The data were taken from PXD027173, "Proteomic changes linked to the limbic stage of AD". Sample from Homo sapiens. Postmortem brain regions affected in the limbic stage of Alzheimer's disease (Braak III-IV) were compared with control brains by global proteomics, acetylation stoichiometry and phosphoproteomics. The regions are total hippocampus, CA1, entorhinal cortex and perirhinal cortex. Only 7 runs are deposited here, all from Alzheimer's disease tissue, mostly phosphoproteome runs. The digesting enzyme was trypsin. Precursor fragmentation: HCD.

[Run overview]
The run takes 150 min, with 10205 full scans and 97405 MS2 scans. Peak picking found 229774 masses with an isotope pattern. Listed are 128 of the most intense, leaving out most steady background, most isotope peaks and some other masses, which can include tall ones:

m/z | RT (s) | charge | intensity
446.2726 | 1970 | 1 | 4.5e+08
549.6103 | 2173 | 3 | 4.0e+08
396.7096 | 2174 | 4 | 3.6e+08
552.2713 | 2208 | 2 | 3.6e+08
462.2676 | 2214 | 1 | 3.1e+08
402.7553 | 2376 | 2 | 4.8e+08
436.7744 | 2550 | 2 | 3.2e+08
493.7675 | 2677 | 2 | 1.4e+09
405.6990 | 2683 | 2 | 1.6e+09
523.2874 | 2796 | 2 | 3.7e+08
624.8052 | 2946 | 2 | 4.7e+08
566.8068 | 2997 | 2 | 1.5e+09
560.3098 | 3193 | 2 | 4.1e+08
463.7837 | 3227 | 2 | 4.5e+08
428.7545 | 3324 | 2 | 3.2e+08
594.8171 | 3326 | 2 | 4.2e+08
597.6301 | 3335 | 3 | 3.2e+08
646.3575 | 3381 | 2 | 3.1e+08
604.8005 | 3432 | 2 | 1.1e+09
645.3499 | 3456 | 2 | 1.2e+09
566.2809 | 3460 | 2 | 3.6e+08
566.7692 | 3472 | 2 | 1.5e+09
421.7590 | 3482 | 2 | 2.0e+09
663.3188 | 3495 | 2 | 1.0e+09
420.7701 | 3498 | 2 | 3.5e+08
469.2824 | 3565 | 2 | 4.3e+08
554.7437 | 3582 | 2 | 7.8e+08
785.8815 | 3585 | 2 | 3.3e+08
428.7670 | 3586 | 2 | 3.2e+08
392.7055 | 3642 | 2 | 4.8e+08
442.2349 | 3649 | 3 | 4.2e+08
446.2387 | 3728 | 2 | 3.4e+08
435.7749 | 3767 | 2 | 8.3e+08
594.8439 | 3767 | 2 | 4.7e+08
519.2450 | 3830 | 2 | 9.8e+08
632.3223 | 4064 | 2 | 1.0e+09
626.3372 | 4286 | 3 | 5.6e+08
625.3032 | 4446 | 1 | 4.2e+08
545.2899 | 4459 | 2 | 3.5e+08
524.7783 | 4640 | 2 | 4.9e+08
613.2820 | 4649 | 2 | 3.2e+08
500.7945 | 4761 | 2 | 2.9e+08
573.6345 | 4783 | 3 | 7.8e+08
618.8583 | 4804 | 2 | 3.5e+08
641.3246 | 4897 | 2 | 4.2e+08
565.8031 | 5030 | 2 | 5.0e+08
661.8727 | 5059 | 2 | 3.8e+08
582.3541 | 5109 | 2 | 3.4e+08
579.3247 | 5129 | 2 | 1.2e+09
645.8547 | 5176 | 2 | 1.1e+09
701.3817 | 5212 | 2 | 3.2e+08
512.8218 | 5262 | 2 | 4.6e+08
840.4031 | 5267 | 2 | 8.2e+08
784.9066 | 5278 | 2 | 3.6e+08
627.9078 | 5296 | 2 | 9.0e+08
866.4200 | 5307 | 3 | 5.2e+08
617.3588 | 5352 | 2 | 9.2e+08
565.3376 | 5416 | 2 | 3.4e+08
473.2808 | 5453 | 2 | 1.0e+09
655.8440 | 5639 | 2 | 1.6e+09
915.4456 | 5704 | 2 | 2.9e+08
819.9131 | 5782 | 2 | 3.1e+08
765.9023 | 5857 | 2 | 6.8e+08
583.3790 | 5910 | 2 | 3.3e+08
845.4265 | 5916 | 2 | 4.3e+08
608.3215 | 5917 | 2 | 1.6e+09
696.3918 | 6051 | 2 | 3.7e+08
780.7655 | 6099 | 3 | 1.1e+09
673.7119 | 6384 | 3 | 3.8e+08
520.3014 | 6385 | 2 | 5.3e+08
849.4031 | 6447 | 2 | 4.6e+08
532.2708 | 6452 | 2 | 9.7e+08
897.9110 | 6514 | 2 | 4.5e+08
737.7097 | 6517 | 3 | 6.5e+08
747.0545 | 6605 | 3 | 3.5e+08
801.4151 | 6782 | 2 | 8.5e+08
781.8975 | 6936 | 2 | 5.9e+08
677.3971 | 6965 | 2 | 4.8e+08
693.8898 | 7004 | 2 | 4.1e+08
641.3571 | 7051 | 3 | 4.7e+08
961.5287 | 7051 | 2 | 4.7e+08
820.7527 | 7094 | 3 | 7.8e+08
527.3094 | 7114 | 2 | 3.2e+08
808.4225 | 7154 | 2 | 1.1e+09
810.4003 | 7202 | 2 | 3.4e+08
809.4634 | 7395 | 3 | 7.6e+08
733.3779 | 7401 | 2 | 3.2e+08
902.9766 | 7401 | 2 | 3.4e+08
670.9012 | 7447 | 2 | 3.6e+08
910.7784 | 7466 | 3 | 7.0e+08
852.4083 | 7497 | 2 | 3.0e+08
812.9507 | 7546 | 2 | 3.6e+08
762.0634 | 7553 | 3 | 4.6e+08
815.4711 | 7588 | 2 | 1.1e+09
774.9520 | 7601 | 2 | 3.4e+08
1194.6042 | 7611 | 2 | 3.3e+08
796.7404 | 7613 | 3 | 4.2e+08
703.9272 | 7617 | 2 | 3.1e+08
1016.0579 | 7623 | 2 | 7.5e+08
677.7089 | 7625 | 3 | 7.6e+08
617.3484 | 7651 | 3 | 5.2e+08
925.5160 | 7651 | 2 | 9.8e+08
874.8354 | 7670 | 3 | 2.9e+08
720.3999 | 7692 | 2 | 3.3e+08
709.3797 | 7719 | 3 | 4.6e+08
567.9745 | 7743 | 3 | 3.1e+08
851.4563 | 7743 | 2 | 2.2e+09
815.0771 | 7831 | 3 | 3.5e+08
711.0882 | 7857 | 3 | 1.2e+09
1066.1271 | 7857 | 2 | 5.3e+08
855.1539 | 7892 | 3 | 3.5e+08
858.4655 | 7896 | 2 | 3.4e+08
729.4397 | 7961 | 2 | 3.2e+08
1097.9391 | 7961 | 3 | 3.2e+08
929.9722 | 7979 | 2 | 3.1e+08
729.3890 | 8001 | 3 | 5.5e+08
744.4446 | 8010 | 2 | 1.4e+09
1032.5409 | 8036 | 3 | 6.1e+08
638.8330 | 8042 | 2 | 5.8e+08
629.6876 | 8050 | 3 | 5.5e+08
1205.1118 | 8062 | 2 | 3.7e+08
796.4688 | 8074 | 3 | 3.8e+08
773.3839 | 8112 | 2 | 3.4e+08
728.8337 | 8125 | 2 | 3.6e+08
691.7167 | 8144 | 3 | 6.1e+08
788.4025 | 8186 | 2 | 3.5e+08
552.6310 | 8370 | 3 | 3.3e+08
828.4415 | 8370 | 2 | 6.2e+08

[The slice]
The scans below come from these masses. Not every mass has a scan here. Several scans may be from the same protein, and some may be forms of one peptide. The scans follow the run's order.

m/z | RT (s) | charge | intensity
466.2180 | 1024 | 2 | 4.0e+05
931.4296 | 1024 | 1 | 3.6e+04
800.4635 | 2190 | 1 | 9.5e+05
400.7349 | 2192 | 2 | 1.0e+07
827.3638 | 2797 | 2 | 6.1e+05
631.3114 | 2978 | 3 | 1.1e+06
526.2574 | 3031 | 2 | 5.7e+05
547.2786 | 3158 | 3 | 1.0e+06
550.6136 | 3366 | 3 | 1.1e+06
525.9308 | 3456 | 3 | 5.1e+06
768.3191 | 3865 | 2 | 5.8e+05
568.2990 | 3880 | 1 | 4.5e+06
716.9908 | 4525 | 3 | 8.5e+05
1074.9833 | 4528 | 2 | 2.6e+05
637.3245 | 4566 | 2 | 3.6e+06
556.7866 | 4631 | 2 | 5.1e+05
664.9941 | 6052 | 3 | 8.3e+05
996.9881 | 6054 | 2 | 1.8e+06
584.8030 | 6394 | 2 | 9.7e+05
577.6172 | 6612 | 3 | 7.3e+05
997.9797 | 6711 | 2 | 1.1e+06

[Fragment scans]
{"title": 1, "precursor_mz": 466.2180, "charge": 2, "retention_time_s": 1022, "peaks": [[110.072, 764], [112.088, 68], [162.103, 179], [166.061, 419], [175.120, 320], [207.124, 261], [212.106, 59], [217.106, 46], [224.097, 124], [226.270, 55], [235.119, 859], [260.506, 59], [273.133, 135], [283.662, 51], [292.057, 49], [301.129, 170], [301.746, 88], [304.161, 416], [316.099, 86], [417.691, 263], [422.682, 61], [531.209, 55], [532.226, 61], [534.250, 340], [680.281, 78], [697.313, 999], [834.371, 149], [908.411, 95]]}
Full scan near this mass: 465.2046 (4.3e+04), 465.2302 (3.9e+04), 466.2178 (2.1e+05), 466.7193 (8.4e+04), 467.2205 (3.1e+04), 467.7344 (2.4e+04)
Assignment: PHYTEER
How sure: near certain, 98%
Assignments:
mz,ion
175.120,y(1)
304.161,y(2)
534.250,y(4)
697.313,y(5)
834.371,y(6)
417.691,y(6)++
235.119,b(2)
680.281,y(5)-NH3
217.106,b(2)-H2O
207.124,a(2)
273.133,int(HY-CO)
301.129,int(HY)
110.072,imm. H
112.088,imm. R-NH3

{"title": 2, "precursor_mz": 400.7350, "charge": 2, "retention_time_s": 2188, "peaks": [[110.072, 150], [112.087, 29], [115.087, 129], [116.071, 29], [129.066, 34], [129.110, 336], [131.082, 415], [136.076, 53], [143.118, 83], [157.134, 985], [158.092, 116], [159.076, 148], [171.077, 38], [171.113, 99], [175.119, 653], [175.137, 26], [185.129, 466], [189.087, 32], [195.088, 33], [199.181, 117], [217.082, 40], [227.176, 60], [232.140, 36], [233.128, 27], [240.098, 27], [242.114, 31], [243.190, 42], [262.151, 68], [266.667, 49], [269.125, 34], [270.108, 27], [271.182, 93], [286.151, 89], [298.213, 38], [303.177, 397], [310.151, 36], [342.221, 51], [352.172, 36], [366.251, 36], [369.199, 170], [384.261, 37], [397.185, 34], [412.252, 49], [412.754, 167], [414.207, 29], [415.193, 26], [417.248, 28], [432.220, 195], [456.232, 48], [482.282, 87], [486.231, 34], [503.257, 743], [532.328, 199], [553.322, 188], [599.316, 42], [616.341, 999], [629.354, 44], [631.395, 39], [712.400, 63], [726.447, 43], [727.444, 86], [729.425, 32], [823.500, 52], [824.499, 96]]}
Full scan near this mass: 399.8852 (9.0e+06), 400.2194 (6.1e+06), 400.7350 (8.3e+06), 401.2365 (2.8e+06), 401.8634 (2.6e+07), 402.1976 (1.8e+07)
Assignment: ALLAEQR
How sure: very likely, 95%
Assignments:
mz,ion
175.119,y(1)
303.177,y(2)
432.220,y(3)
503.257,y(4)
616.341,y(5)
729.425,y(6)
185.129,b(2)
298.213,b(3)
158.092,y(1)-NH3
286.151,y(2)-NH3
414.207,y(3)-H2O
415.193,y(3)-NH3
486.231,y(4)-NH3
599.316,y(5)-NH3
712.400,y(6)-NH3
157.134,a(2)
199.181,int(LL-CO)
227.176,int(LL)
112.087,imm. R-NH3

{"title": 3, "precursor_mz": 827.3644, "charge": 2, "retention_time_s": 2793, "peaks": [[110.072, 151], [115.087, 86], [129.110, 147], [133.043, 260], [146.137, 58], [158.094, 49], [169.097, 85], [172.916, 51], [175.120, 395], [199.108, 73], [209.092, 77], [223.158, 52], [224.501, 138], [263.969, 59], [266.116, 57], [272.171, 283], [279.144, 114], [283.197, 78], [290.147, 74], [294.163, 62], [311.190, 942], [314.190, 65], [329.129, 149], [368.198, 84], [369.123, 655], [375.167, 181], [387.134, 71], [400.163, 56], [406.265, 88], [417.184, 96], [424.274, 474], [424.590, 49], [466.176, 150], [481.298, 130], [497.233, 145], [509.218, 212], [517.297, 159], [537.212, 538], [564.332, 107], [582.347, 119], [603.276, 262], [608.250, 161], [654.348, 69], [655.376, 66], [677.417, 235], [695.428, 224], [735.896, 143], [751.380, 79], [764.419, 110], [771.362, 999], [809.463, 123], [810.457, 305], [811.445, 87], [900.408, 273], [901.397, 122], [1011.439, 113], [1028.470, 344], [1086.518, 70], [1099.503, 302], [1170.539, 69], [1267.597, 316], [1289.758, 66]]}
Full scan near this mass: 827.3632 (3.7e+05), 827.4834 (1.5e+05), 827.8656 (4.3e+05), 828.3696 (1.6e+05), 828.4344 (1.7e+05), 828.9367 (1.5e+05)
Assignment: EPC[+57.0215]PAAQEPAPSEDR
How sure: near certain, 99%
Assignments:
mz,ion
175.120,y(1)
290.147,y(2)
603.276,y(5)
771.362,y(7)
900.408,y(8)
1028.470,y(9)
1099.503,y(10)
1170.539,y(11)
1267.597,y(12)
387.134,b(3)
158.094,y(1)-NH3
1011.439,y(9)-NH3
209.092,b(2)-H2O
369.123,b(3)-H2O
466.176,b(4)-H2O
537.212,b(5)-H2O
608.250,b(6)-H2O
199.108,a(2)
169.097,int(PA)
329.129,int(C[+57.0215]PA)
400.163,int(C[+57.0215]PAA)
497.233,int(PAAQE)
133.043,imm. C(cam)

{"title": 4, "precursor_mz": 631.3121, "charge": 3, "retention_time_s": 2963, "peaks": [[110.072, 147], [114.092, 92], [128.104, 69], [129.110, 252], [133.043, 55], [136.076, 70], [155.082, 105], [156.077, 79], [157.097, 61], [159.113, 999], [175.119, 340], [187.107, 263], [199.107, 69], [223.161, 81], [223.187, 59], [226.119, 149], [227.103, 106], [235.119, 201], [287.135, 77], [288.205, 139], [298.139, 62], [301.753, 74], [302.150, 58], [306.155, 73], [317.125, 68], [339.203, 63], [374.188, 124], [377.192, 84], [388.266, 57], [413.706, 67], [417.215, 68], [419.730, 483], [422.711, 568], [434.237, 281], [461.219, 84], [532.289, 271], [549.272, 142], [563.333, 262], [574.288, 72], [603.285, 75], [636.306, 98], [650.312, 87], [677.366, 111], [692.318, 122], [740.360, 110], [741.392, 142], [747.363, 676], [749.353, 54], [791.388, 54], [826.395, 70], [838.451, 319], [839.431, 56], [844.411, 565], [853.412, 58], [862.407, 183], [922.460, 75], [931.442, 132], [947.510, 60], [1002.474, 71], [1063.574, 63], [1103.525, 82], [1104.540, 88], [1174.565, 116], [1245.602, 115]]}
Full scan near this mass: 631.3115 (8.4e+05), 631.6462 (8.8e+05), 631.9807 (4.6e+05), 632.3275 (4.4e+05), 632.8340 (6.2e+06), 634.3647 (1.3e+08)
Assignment: SVPEPHAATASPPTDGTTR
How sure: near certain, 99%
Assignments:
mz,ion
175.119,y(1)
434.237,y(4)
549.272,y(5)
650.312,y(6)
747.363,y(7)
374.188,y(7)++
844.411,y(8)
422.711,y(8)++
931.442,y(9)
1002.474,y(10)
1103.525,y(11)
1174.565,y(12)
1245.602,y(13)
740.360,y(15)++
853.412,y(17)++
187.107,b(2)
417.215,y(4)-NH3
826.395,y(8)-H2O
413.706,y(8)-H2O++
749.353,b(16)-H2O++
159.113,a(2)
199.107,int(PT)
227.103,int(PE)
235.119,int(PH)
306.155,int(PHA)
377.192,int(PHAA)
603.285,int(PEPHAA)
110.072,imm. H

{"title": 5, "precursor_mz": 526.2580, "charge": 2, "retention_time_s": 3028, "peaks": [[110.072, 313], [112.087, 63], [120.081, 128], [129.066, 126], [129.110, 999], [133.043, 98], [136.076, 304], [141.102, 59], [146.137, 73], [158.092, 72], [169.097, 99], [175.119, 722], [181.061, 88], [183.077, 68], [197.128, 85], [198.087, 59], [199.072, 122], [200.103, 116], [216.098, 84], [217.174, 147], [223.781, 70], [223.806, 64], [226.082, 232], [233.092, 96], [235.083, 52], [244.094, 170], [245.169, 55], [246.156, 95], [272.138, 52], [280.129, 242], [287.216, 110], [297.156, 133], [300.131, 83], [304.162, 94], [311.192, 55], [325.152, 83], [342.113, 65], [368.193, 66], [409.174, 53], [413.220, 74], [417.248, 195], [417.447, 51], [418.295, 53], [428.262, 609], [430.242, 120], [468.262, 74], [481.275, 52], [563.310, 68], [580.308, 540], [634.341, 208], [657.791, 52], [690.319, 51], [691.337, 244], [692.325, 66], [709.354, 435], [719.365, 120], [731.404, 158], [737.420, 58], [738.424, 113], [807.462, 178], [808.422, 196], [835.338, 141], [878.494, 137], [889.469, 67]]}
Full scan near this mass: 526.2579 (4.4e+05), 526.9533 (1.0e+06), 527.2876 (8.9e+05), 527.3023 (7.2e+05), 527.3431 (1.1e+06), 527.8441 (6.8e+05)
Assignment: ENVEYIER
How sure: near certain, 98%
Assignments:
mz,ion
175.119,y(1)
304.162,y(2)
417.248,y(3)
580.308,y(4)
709.354,y(5)
808.422,y(6)
244.094,b(2)
158.092,y(1)-NH3
691.337,y(5)-H2O
692.325,y(5)-NH3
226.082,b(2)-H2O
325.152,b(3)-H2O
216.098,a(2)
112.087,imm. R-NH3
136.076,imm. Y

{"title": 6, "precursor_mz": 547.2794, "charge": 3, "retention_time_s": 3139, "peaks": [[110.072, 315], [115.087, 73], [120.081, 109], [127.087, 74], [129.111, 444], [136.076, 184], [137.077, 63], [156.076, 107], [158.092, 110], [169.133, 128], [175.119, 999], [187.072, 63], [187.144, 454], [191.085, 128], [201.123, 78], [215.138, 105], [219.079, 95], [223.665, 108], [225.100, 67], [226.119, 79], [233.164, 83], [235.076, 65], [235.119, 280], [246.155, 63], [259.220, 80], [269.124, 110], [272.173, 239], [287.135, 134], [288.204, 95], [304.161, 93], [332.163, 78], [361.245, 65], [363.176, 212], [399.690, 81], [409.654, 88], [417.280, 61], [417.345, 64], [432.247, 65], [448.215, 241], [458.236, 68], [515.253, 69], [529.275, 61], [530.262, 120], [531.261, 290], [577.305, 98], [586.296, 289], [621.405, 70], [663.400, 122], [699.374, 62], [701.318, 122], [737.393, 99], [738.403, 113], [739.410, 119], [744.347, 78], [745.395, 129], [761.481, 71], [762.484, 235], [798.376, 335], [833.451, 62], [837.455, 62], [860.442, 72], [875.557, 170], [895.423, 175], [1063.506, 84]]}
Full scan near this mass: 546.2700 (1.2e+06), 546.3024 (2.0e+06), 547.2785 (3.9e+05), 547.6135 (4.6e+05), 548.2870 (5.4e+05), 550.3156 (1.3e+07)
Assignment: TLPHQPAPPDAGPGER
How sure: near certain, 99%
Assignments:
mz,ion
175.119,y(1)
304.161,y(2)
458.236,y(4)
515.253,y(5)
586.296,y(6)
701.318,y(7)
798.376,y(8)
399.690,y(8)++
895.423,y(9)
448.215,y(9)++
1063.506,y(11)
215.138,b(2)
577.305,b(5)
745.395,b(7)
158.092,y(1)-NH3
287.135,y(2)-NH3
187.144,a(2)
187.072,int(DA)
226.119,int(QP)
235.119,int(PH)
363.176,int(PHQ)
110.072,imm. H

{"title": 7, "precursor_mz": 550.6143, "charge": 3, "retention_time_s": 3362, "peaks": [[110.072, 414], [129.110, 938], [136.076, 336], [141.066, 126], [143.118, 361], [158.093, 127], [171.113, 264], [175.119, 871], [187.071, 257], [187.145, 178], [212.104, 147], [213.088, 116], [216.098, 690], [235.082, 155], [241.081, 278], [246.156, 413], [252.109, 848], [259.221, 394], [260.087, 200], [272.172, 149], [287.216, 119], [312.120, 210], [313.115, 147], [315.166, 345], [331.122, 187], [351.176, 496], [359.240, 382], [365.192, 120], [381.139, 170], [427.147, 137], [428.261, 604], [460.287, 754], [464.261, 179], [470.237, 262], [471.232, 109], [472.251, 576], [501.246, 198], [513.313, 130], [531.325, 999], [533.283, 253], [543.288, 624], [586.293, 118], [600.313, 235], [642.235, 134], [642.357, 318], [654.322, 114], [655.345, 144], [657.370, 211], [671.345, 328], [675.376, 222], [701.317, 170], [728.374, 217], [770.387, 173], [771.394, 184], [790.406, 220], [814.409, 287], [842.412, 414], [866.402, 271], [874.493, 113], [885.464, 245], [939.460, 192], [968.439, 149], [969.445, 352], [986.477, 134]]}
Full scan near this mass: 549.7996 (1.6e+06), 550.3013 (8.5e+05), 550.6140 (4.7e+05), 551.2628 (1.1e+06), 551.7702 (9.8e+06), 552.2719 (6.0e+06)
Assignment: AVSVHEDQLQAPAER
How sure: very likely, 90%
Assignments:
mz,ion
175.119,y(1)
472.251,y(4)
543.288,y(5)
671.345,y(6)
171.113,b(2)
866.402,b(8)
158.093,y(1)-NH3
654.322,y(6)-NH3
143.118,a(2)
110.072,imm. H

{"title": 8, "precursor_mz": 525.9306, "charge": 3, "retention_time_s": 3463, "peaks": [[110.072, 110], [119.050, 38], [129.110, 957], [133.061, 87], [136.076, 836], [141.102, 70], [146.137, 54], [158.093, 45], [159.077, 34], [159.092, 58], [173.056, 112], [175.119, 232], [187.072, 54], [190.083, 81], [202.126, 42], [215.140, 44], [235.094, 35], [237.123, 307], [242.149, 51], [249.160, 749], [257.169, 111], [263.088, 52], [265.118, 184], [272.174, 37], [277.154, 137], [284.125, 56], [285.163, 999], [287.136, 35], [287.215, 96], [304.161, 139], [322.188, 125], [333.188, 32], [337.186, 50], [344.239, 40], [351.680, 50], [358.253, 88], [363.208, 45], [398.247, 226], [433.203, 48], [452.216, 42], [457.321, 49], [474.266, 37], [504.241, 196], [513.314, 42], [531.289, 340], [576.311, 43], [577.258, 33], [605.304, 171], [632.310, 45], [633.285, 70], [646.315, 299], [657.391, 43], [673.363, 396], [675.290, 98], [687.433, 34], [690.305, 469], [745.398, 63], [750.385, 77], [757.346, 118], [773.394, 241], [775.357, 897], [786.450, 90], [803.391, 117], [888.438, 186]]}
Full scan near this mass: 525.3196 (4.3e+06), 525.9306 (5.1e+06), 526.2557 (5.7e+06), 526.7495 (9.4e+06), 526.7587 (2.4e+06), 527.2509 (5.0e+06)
Assignment: ALHPGEPALGEAEER
How sure: near certain, 99%
Assignments:
mz,ion
175.119,y(1)
304.161,y(2)
433.203,y(3)
504.241,y(4)
633.285,y(5)
690.305,y(6)
803.391,y(7)
322.188,b(3)
605.304,b(6)
351.680,b(7)++
773.394,b(8)
158.093,y(1)-NH3
287.136,y(2)-NH3
745.398,a(8)
110.072,imm. H

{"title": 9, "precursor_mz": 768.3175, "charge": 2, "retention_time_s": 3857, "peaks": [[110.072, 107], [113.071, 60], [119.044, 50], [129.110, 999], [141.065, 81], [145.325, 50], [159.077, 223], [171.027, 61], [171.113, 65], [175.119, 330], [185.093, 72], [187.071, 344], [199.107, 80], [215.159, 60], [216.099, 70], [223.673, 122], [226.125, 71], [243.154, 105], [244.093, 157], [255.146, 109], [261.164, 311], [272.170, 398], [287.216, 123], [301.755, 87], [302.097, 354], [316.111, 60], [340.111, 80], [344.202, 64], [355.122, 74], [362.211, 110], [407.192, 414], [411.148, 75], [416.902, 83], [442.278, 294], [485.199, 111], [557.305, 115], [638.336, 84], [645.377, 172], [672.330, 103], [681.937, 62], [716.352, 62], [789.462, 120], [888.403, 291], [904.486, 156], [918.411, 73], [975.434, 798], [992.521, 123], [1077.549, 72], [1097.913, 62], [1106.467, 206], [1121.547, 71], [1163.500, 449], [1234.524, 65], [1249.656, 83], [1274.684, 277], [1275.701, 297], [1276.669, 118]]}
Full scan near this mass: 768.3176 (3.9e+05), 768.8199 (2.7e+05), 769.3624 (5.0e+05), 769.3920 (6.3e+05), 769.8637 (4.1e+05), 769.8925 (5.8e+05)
Assignment: GEDAGMSSEDDGLPR
How sure: near certain, 99%
Assignments:
mz,ion
175.119,y(1)
272.170,y(2)
442.278,y(4)
557.305,y(5)
672.330,y(6)
888.403,y(8)
975.434,y(9)
1106.467,y(10)
1163.500,y(11)
1234.524,y(12)
187.071,b(2)
302.097,b(3)
255.146,y(2)-NH3
355.122,b(4)-H2O
159.077,a(2)
171.113,int(GL)
244.093,int(DAG)
316.111,int(EDA)

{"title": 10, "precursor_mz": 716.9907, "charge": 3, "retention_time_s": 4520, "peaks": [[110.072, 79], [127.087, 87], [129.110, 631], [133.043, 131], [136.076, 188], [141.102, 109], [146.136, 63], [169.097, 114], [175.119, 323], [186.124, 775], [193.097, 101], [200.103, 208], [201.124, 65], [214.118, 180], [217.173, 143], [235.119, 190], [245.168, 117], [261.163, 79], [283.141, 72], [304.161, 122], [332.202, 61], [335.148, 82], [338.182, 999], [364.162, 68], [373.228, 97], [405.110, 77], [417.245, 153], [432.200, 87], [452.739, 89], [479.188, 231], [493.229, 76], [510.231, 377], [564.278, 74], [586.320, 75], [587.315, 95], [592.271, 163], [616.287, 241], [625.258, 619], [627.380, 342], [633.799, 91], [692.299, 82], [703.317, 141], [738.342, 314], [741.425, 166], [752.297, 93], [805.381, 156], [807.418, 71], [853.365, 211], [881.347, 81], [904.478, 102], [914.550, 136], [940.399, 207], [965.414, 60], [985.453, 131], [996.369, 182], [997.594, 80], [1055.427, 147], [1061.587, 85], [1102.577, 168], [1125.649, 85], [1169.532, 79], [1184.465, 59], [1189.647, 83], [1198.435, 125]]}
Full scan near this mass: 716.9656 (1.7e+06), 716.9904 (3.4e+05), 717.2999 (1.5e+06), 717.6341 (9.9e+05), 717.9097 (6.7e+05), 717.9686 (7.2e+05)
Assignment: GWGQQDGPGPPSPGQSPSPC[+57.0215]R
How sure: very likely, 90%
Assignments:
mz,ion
175.119,y(1)
335.148,y(2)
432.200,y(3)
616.287,y(5)
703.317,y(6)
985.453,y(9)
493.229,y(9)++
1169.532,y(11)
633.799,y(12)++
133.043,imm. C(cam)
Another precursor seems to contribute: NVPHEDIC[+57.0215]EDSDIDGDYR (3+, m/z 716.97): b(2) 214.118, y(2) 338.182, y(4) 510.231, y(5) 625.258, b(6) 692.299, y(6) 738.342, b(7) 805.381, y(7) 853.365, y(8) 940.399, b(8) 965.414, y(9) 1055.427, y(10) 1184.465

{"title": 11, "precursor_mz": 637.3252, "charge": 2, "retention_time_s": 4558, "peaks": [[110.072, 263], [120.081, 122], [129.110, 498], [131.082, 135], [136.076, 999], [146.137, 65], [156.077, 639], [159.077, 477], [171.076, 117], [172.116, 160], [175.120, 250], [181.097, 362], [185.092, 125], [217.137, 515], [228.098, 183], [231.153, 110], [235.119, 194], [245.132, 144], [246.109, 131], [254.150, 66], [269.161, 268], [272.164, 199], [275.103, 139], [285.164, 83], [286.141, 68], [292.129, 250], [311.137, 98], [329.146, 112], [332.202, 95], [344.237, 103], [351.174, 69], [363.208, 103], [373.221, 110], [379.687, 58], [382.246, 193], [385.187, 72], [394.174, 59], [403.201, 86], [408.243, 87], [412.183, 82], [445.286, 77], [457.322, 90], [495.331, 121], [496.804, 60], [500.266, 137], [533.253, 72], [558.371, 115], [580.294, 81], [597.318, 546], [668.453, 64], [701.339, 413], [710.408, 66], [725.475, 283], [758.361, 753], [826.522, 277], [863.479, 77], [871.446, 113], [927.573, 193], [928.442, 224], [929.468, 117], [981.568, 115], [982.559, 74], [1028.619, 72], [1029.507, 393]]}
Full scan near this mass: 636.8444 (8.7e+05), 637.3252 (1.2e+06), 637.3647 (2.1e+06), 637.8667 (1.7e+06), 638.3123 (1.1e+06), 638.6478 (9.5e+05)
Assignment: MLTGLGPAC[+57.0215]PTR
How sure: near certain, 99%
Assignments:
mz,ion
175.120,y(1)
373.221,y(3)
533.253,y(4)
701.339,y(6)
351.174,y(6)++
758.361,y(7)
379.687,y(7)++
871.446,y(8)
1029.507,y(10)
245.132,b(2)
403.201,b(4)
385.187,b(4)-H2O
217.137,a(2)

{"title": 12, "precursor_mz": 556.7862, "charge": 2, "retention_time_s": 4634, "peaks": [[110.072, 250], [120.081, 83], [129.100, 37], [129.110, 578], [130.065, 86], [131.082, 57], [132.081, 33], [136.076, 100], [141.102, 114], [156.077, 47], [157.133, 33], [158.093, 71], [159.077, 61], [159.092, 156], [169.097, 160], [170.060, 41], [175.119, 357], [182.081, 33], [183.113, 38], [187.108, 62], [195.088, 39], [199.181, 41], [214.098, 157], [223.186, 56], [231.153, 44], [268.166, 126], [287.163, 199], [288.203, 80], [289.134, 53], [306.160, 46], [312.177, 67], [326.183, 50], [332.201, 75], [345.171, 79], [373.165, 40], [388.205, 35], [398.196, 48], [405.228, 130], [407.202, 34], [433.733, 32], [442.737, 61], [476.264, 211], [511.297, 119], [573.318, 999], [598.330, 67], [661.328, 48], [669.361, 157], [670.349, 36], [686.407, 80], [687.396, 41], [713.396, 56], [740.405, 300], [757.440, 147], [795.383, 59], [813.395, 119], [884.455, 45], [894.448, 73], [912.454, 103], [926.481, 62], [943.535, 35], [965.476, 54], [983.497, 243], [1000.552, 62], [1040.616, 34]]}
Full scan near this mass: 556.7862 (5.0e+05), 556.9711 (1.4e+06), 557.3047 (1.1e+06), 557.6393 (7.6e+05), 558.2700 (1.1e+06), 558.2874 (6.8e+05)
Assignment: WWAASPAPAR
How sure: near certain, 99%
Assignments:
mz,ion
175.119,y(1)
511.297,y(5)
598.330,y(6)
669.361,y(7)
740.405,y(8)
926.481,y(9)
373.165,b(2)
158.093,y(1)-NH3
326.183,y(3)-NH3
345.171,a(2)
159.092,imm. W

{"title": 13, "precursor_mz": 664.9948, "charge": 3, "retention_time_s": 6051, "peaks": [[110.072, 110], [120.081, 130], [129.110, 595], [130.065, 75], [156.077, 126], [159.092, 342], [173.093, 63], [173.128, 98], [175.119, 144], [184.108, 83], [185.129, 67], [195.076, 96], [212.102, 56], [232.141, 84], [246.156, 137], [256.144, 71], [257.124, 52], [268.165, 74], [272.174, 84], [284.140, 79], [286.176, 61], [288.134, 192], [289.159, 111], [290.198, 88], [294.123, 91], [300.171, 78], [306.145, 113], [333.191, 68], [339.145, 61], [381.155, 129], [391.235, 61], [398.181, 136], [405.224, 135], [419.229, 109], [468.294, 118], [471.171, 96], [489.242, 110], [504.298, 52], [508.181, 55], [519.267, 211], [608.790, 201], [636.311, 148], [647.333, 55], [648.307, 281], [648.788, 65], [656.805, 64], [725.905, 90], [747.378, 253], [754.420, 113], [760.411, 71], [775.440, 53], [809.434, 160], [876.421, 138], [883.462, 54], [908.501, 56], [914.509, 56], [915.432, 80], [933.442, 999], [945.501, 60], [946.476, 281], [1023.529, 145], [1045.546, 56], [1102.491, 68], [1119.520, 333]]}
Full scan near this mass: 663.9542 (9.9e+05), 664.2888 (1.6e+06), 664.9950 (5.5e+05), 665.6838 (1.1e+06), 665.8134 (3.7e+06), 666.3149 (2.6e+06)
Assignment: LWAPEEDPATEGGATPVPR
How sure: very likely, 90%
Assignments:
mz,ion
175.119,y(1)
272.174,y(2)
468.294,y(4)
754.420,y(8)
883.462,y(9)
300.171,b(2)
519.267,y(11)-H2O++
159.092,imm. W
Another precursor seems to contribute: NPWGEVEWTGR (2+, m/z 665.81): b(2) 212.102, y(2) 232.141, b(3) 398.181, y(5) 648.307, y(6) 747.378, y(7) 876.421, y(8) 933.442, y(9) 1119.520

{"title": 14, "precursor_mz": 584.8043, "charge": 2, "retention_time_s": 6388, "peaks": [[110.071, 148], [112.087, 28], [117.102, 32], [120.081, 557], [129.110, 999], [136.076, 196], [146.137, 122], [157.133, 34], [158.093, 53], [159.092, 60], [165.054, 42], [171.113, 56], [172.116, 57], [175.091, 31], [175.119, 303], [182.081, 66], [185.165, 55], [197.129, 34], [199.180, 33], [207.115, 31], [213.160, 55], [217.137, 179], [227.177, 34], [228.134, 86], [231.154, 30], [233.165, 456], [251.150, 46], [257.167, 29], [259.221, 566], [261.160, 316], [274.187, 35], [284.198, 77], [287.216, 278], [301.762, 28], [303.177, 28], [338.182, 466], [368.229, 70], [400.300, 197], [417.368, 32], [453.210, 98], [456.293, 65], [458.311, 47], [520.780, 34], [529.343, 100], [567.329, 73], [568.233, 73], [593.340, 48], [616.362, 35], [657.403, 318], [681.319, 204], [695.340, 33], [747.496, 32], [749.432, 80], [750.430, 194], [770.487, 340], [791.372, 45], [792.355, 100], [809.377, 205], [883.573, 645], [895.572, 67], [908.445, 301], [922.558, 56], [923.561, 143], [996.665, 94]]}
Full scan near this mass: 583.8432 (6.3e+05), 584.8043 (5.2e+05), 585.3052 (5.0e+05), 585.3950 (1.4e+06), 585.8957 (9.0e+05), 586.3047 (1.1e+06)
Assignment: FLVQLDDYR
How sure: near certain, 99%
Assignments:
mz,ion
175.119,y(1)
338.182,y(2)
453.210,y(3)
568.233,y(4)
681.319,y(5)
809.377,y(6)
908.445,y(7)
261.160,b(2)
158.093,y(1)-NH3
791.372,y(6)-H2O
792.355,y(6)-NH3
233.165,a(2)
112.087,imm. R-NH3
120.081,imm. F
136.076,imm. Y

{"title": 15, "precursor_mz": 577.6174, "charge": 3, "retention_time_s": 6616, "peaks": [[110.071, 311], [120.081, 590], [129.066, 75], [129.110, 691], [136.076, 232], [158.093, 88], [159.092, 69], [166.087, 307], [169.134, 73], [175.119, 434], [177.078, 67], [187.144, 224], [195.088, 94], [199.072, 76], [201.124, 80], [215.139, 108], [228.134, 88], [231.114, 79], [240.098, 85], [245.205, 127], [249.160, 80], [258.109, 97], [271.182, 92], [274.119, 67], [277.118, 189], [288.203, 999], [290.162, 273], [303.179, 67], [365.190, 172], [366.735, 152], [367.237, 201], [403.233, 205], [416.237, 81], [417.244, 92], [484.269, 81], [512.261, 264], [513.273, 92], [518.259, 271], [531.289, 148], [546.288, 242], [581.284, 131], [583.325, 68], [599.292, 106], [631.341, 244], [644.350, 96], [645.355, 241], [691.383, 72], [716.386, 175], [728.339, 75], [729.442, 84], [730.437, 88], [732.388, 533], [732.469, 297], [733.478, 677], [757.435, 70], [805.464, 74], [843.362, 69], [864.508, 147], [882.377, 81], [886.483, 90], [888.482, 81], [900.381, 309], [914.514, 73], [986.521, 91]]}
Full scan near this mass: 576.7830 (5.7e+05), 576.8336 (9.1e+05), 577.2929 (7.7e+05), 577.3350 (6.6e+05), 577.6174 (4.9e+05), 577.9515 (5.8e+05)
Assignment: HGGLFSEDGVTLDDIR
How sure: near certain, 99%
Assignments:
mz,ion
175.119,y(1)
288.203,y(2)
403.233,y(3)
518.259,y(4)
631.341,y(5)
732.388,y(6)
416.237,y(7)++
888.482,y(8)
195.088,b(2)
365.190,b(4)
512.261,b(5)
599.292,b(6)
728.339,b(7)
843.362,b(8)
900.381,b(9)
158.093,y(1)-NH3
271.182,y(2)-NH3
177.078,b(2)-H2O
581.284,b(6)-H2O
882.377,b(9)-H2O
484.269,a(5)
187.144,int(TL-CO)
201.124,int(VT)
215.139,int(TL)
228.134,int(GGL)
110.071,imm. H
120.081,imm. F

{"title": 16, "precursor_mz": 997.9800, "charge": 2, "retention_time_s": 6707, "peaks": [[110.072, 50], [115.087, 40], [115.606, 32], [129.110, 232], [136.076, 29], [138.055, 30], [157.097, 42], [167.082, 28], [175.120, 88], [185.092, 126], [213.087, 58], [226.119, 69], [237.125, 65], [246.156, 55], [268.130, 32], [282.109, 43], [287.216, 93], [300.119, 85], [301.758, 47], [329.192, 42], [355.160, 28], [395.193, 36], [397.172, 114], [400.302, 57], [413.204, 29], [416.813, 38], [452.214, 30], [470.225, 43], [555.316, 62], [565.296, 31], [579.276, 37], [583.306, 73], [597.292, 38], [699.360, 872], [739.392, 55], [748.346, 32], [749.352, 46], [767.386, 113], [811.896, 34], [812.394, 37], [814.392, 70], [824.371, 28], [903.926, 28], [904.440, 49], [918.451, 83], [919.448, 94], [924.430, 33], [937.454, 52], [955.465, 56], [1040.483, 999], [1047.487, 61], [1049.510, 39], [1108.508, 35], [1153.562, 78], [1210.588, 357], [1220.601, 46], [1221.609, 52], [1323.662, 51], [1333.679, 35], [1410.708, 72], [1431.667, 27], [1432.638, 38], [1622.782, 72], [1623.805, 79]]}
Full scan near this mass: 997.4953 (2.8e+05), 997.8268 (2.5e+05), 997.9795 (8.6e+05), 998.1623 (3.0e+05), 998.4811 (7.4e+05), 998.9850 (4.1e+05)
Assignment: TSPSPDSLGLPEDPC[+57.0215]LGPR
How sure: near certain, 99%
Assignments:
mz,ion
175.120,y(1)
329.192,y(3)
699.360,y(6)
814.392,y(7)
1040.483,y(9)
1153.562,y(10)
1210.588,y(11)
1323.662,y(12)
1410.708,y(13)
1622.782,y(15)
811.896,y(15)++
903.926,y(17)++
470.225,b(5)
955.465,b(10)
597.292,y(11)-NH3++
268.130,b(3)-H2O
355.160,b(4)-H2O
452.214,b(5)-H2O
824.371,b(9)-H2O
937.454,b(10)-H2O
157.097,int(SP-CO)
167.082,int(SP-H2O)
185.092,int(SP)
213.087,int(PD)
282.109,int(SPD-H2O)
300.119,int(SPD)
397.172,int(PSPD)
413.204,int(PDSL)
583.306,int(PDSLGL)
812.394,y(15)++ isotope

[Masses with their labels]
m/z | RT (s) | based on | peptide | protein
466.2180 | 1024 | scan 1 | PHYTEER | MAP1A
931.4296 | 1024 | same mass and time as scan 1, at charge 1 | PHYTEER | MAP1A
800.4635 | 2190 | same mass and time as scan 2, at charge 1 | ALLAEQR | MAP1A
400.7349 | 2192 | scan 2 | ALLAEQR | MAP1A
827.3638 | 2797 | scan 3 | EPC[+57.0215]PAAQEPAPSEDR | CRACDL
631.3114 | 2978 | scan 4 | SVPEPHAATASPPTDGTTR | MAP1A
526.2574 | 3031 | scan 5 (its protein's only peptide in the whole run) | ENVEYIER | ZRANB2 (rests on one peptide)
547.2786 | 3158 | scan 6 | TLPHQPAPPDAGPGER | CRACDL
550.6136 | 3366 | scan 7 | AVSVHEDQLQAPAER | CARMIL2
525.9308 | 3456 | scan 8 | ALHPGEPALGEAEER | MAP1A
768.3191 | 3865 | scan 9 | GEDAGMSSEDDGLPR | CRACDL
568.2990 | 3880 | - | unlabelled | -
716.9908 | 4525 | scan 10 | GWGQQDGPGPPSPGQSPSPC[+57.0215]R | CARMIL2
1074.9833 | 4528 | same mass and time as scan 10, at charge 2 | GWGQQDGPGPPSPGQSPSPC[+57.0215]R | CARMIL2
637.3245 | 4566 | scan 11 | MLTGLGPAC[+57.0215]PTR | MAP1A
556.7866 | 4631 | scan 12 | WWAASPAPAR | LEMD2
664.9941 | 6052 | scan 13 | LWAPEEDPATEGGATPVPR | CARMIL2
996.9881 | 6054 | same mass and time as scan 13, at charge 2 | LWAPEEDPATEGGATPVPR | CARMIL2
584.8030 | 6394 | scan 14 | FLVQLDDYR | WDR41
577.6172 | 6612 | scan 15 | HGGLFSEDGVTLDDIR | PPP5C
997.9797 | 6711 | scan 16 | TSPSPDSLGLPEDPC[+57.0215]LGPR | CARMIL2

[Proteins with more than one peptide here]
- Scans 1, 2, 4, 8 and 11: 5 peptides of Microtubule-associated protein 1A (MAP1A, P78559). These scans cover residues 544-550, 969-983, 1254-1272, 1719-1725 and 1975-1986 of its 2803 residues.
- Scans 3, 6 and 9: 3 peptides of CRACD-like protein (CRACDL, Q6NV74). These scans cover residues 148-162, 665-679 and 772-787 of its 962 residues.
- Scans 7, 10, 13 and 16: 4 peptides of Capping protein, Arp2/3 and myosin-I linker protein 2 (CARMIL2, Q6F5E8). These scans cover residues 1074-1092, 1304-1343 and 1360-1374 of its 1435 residues.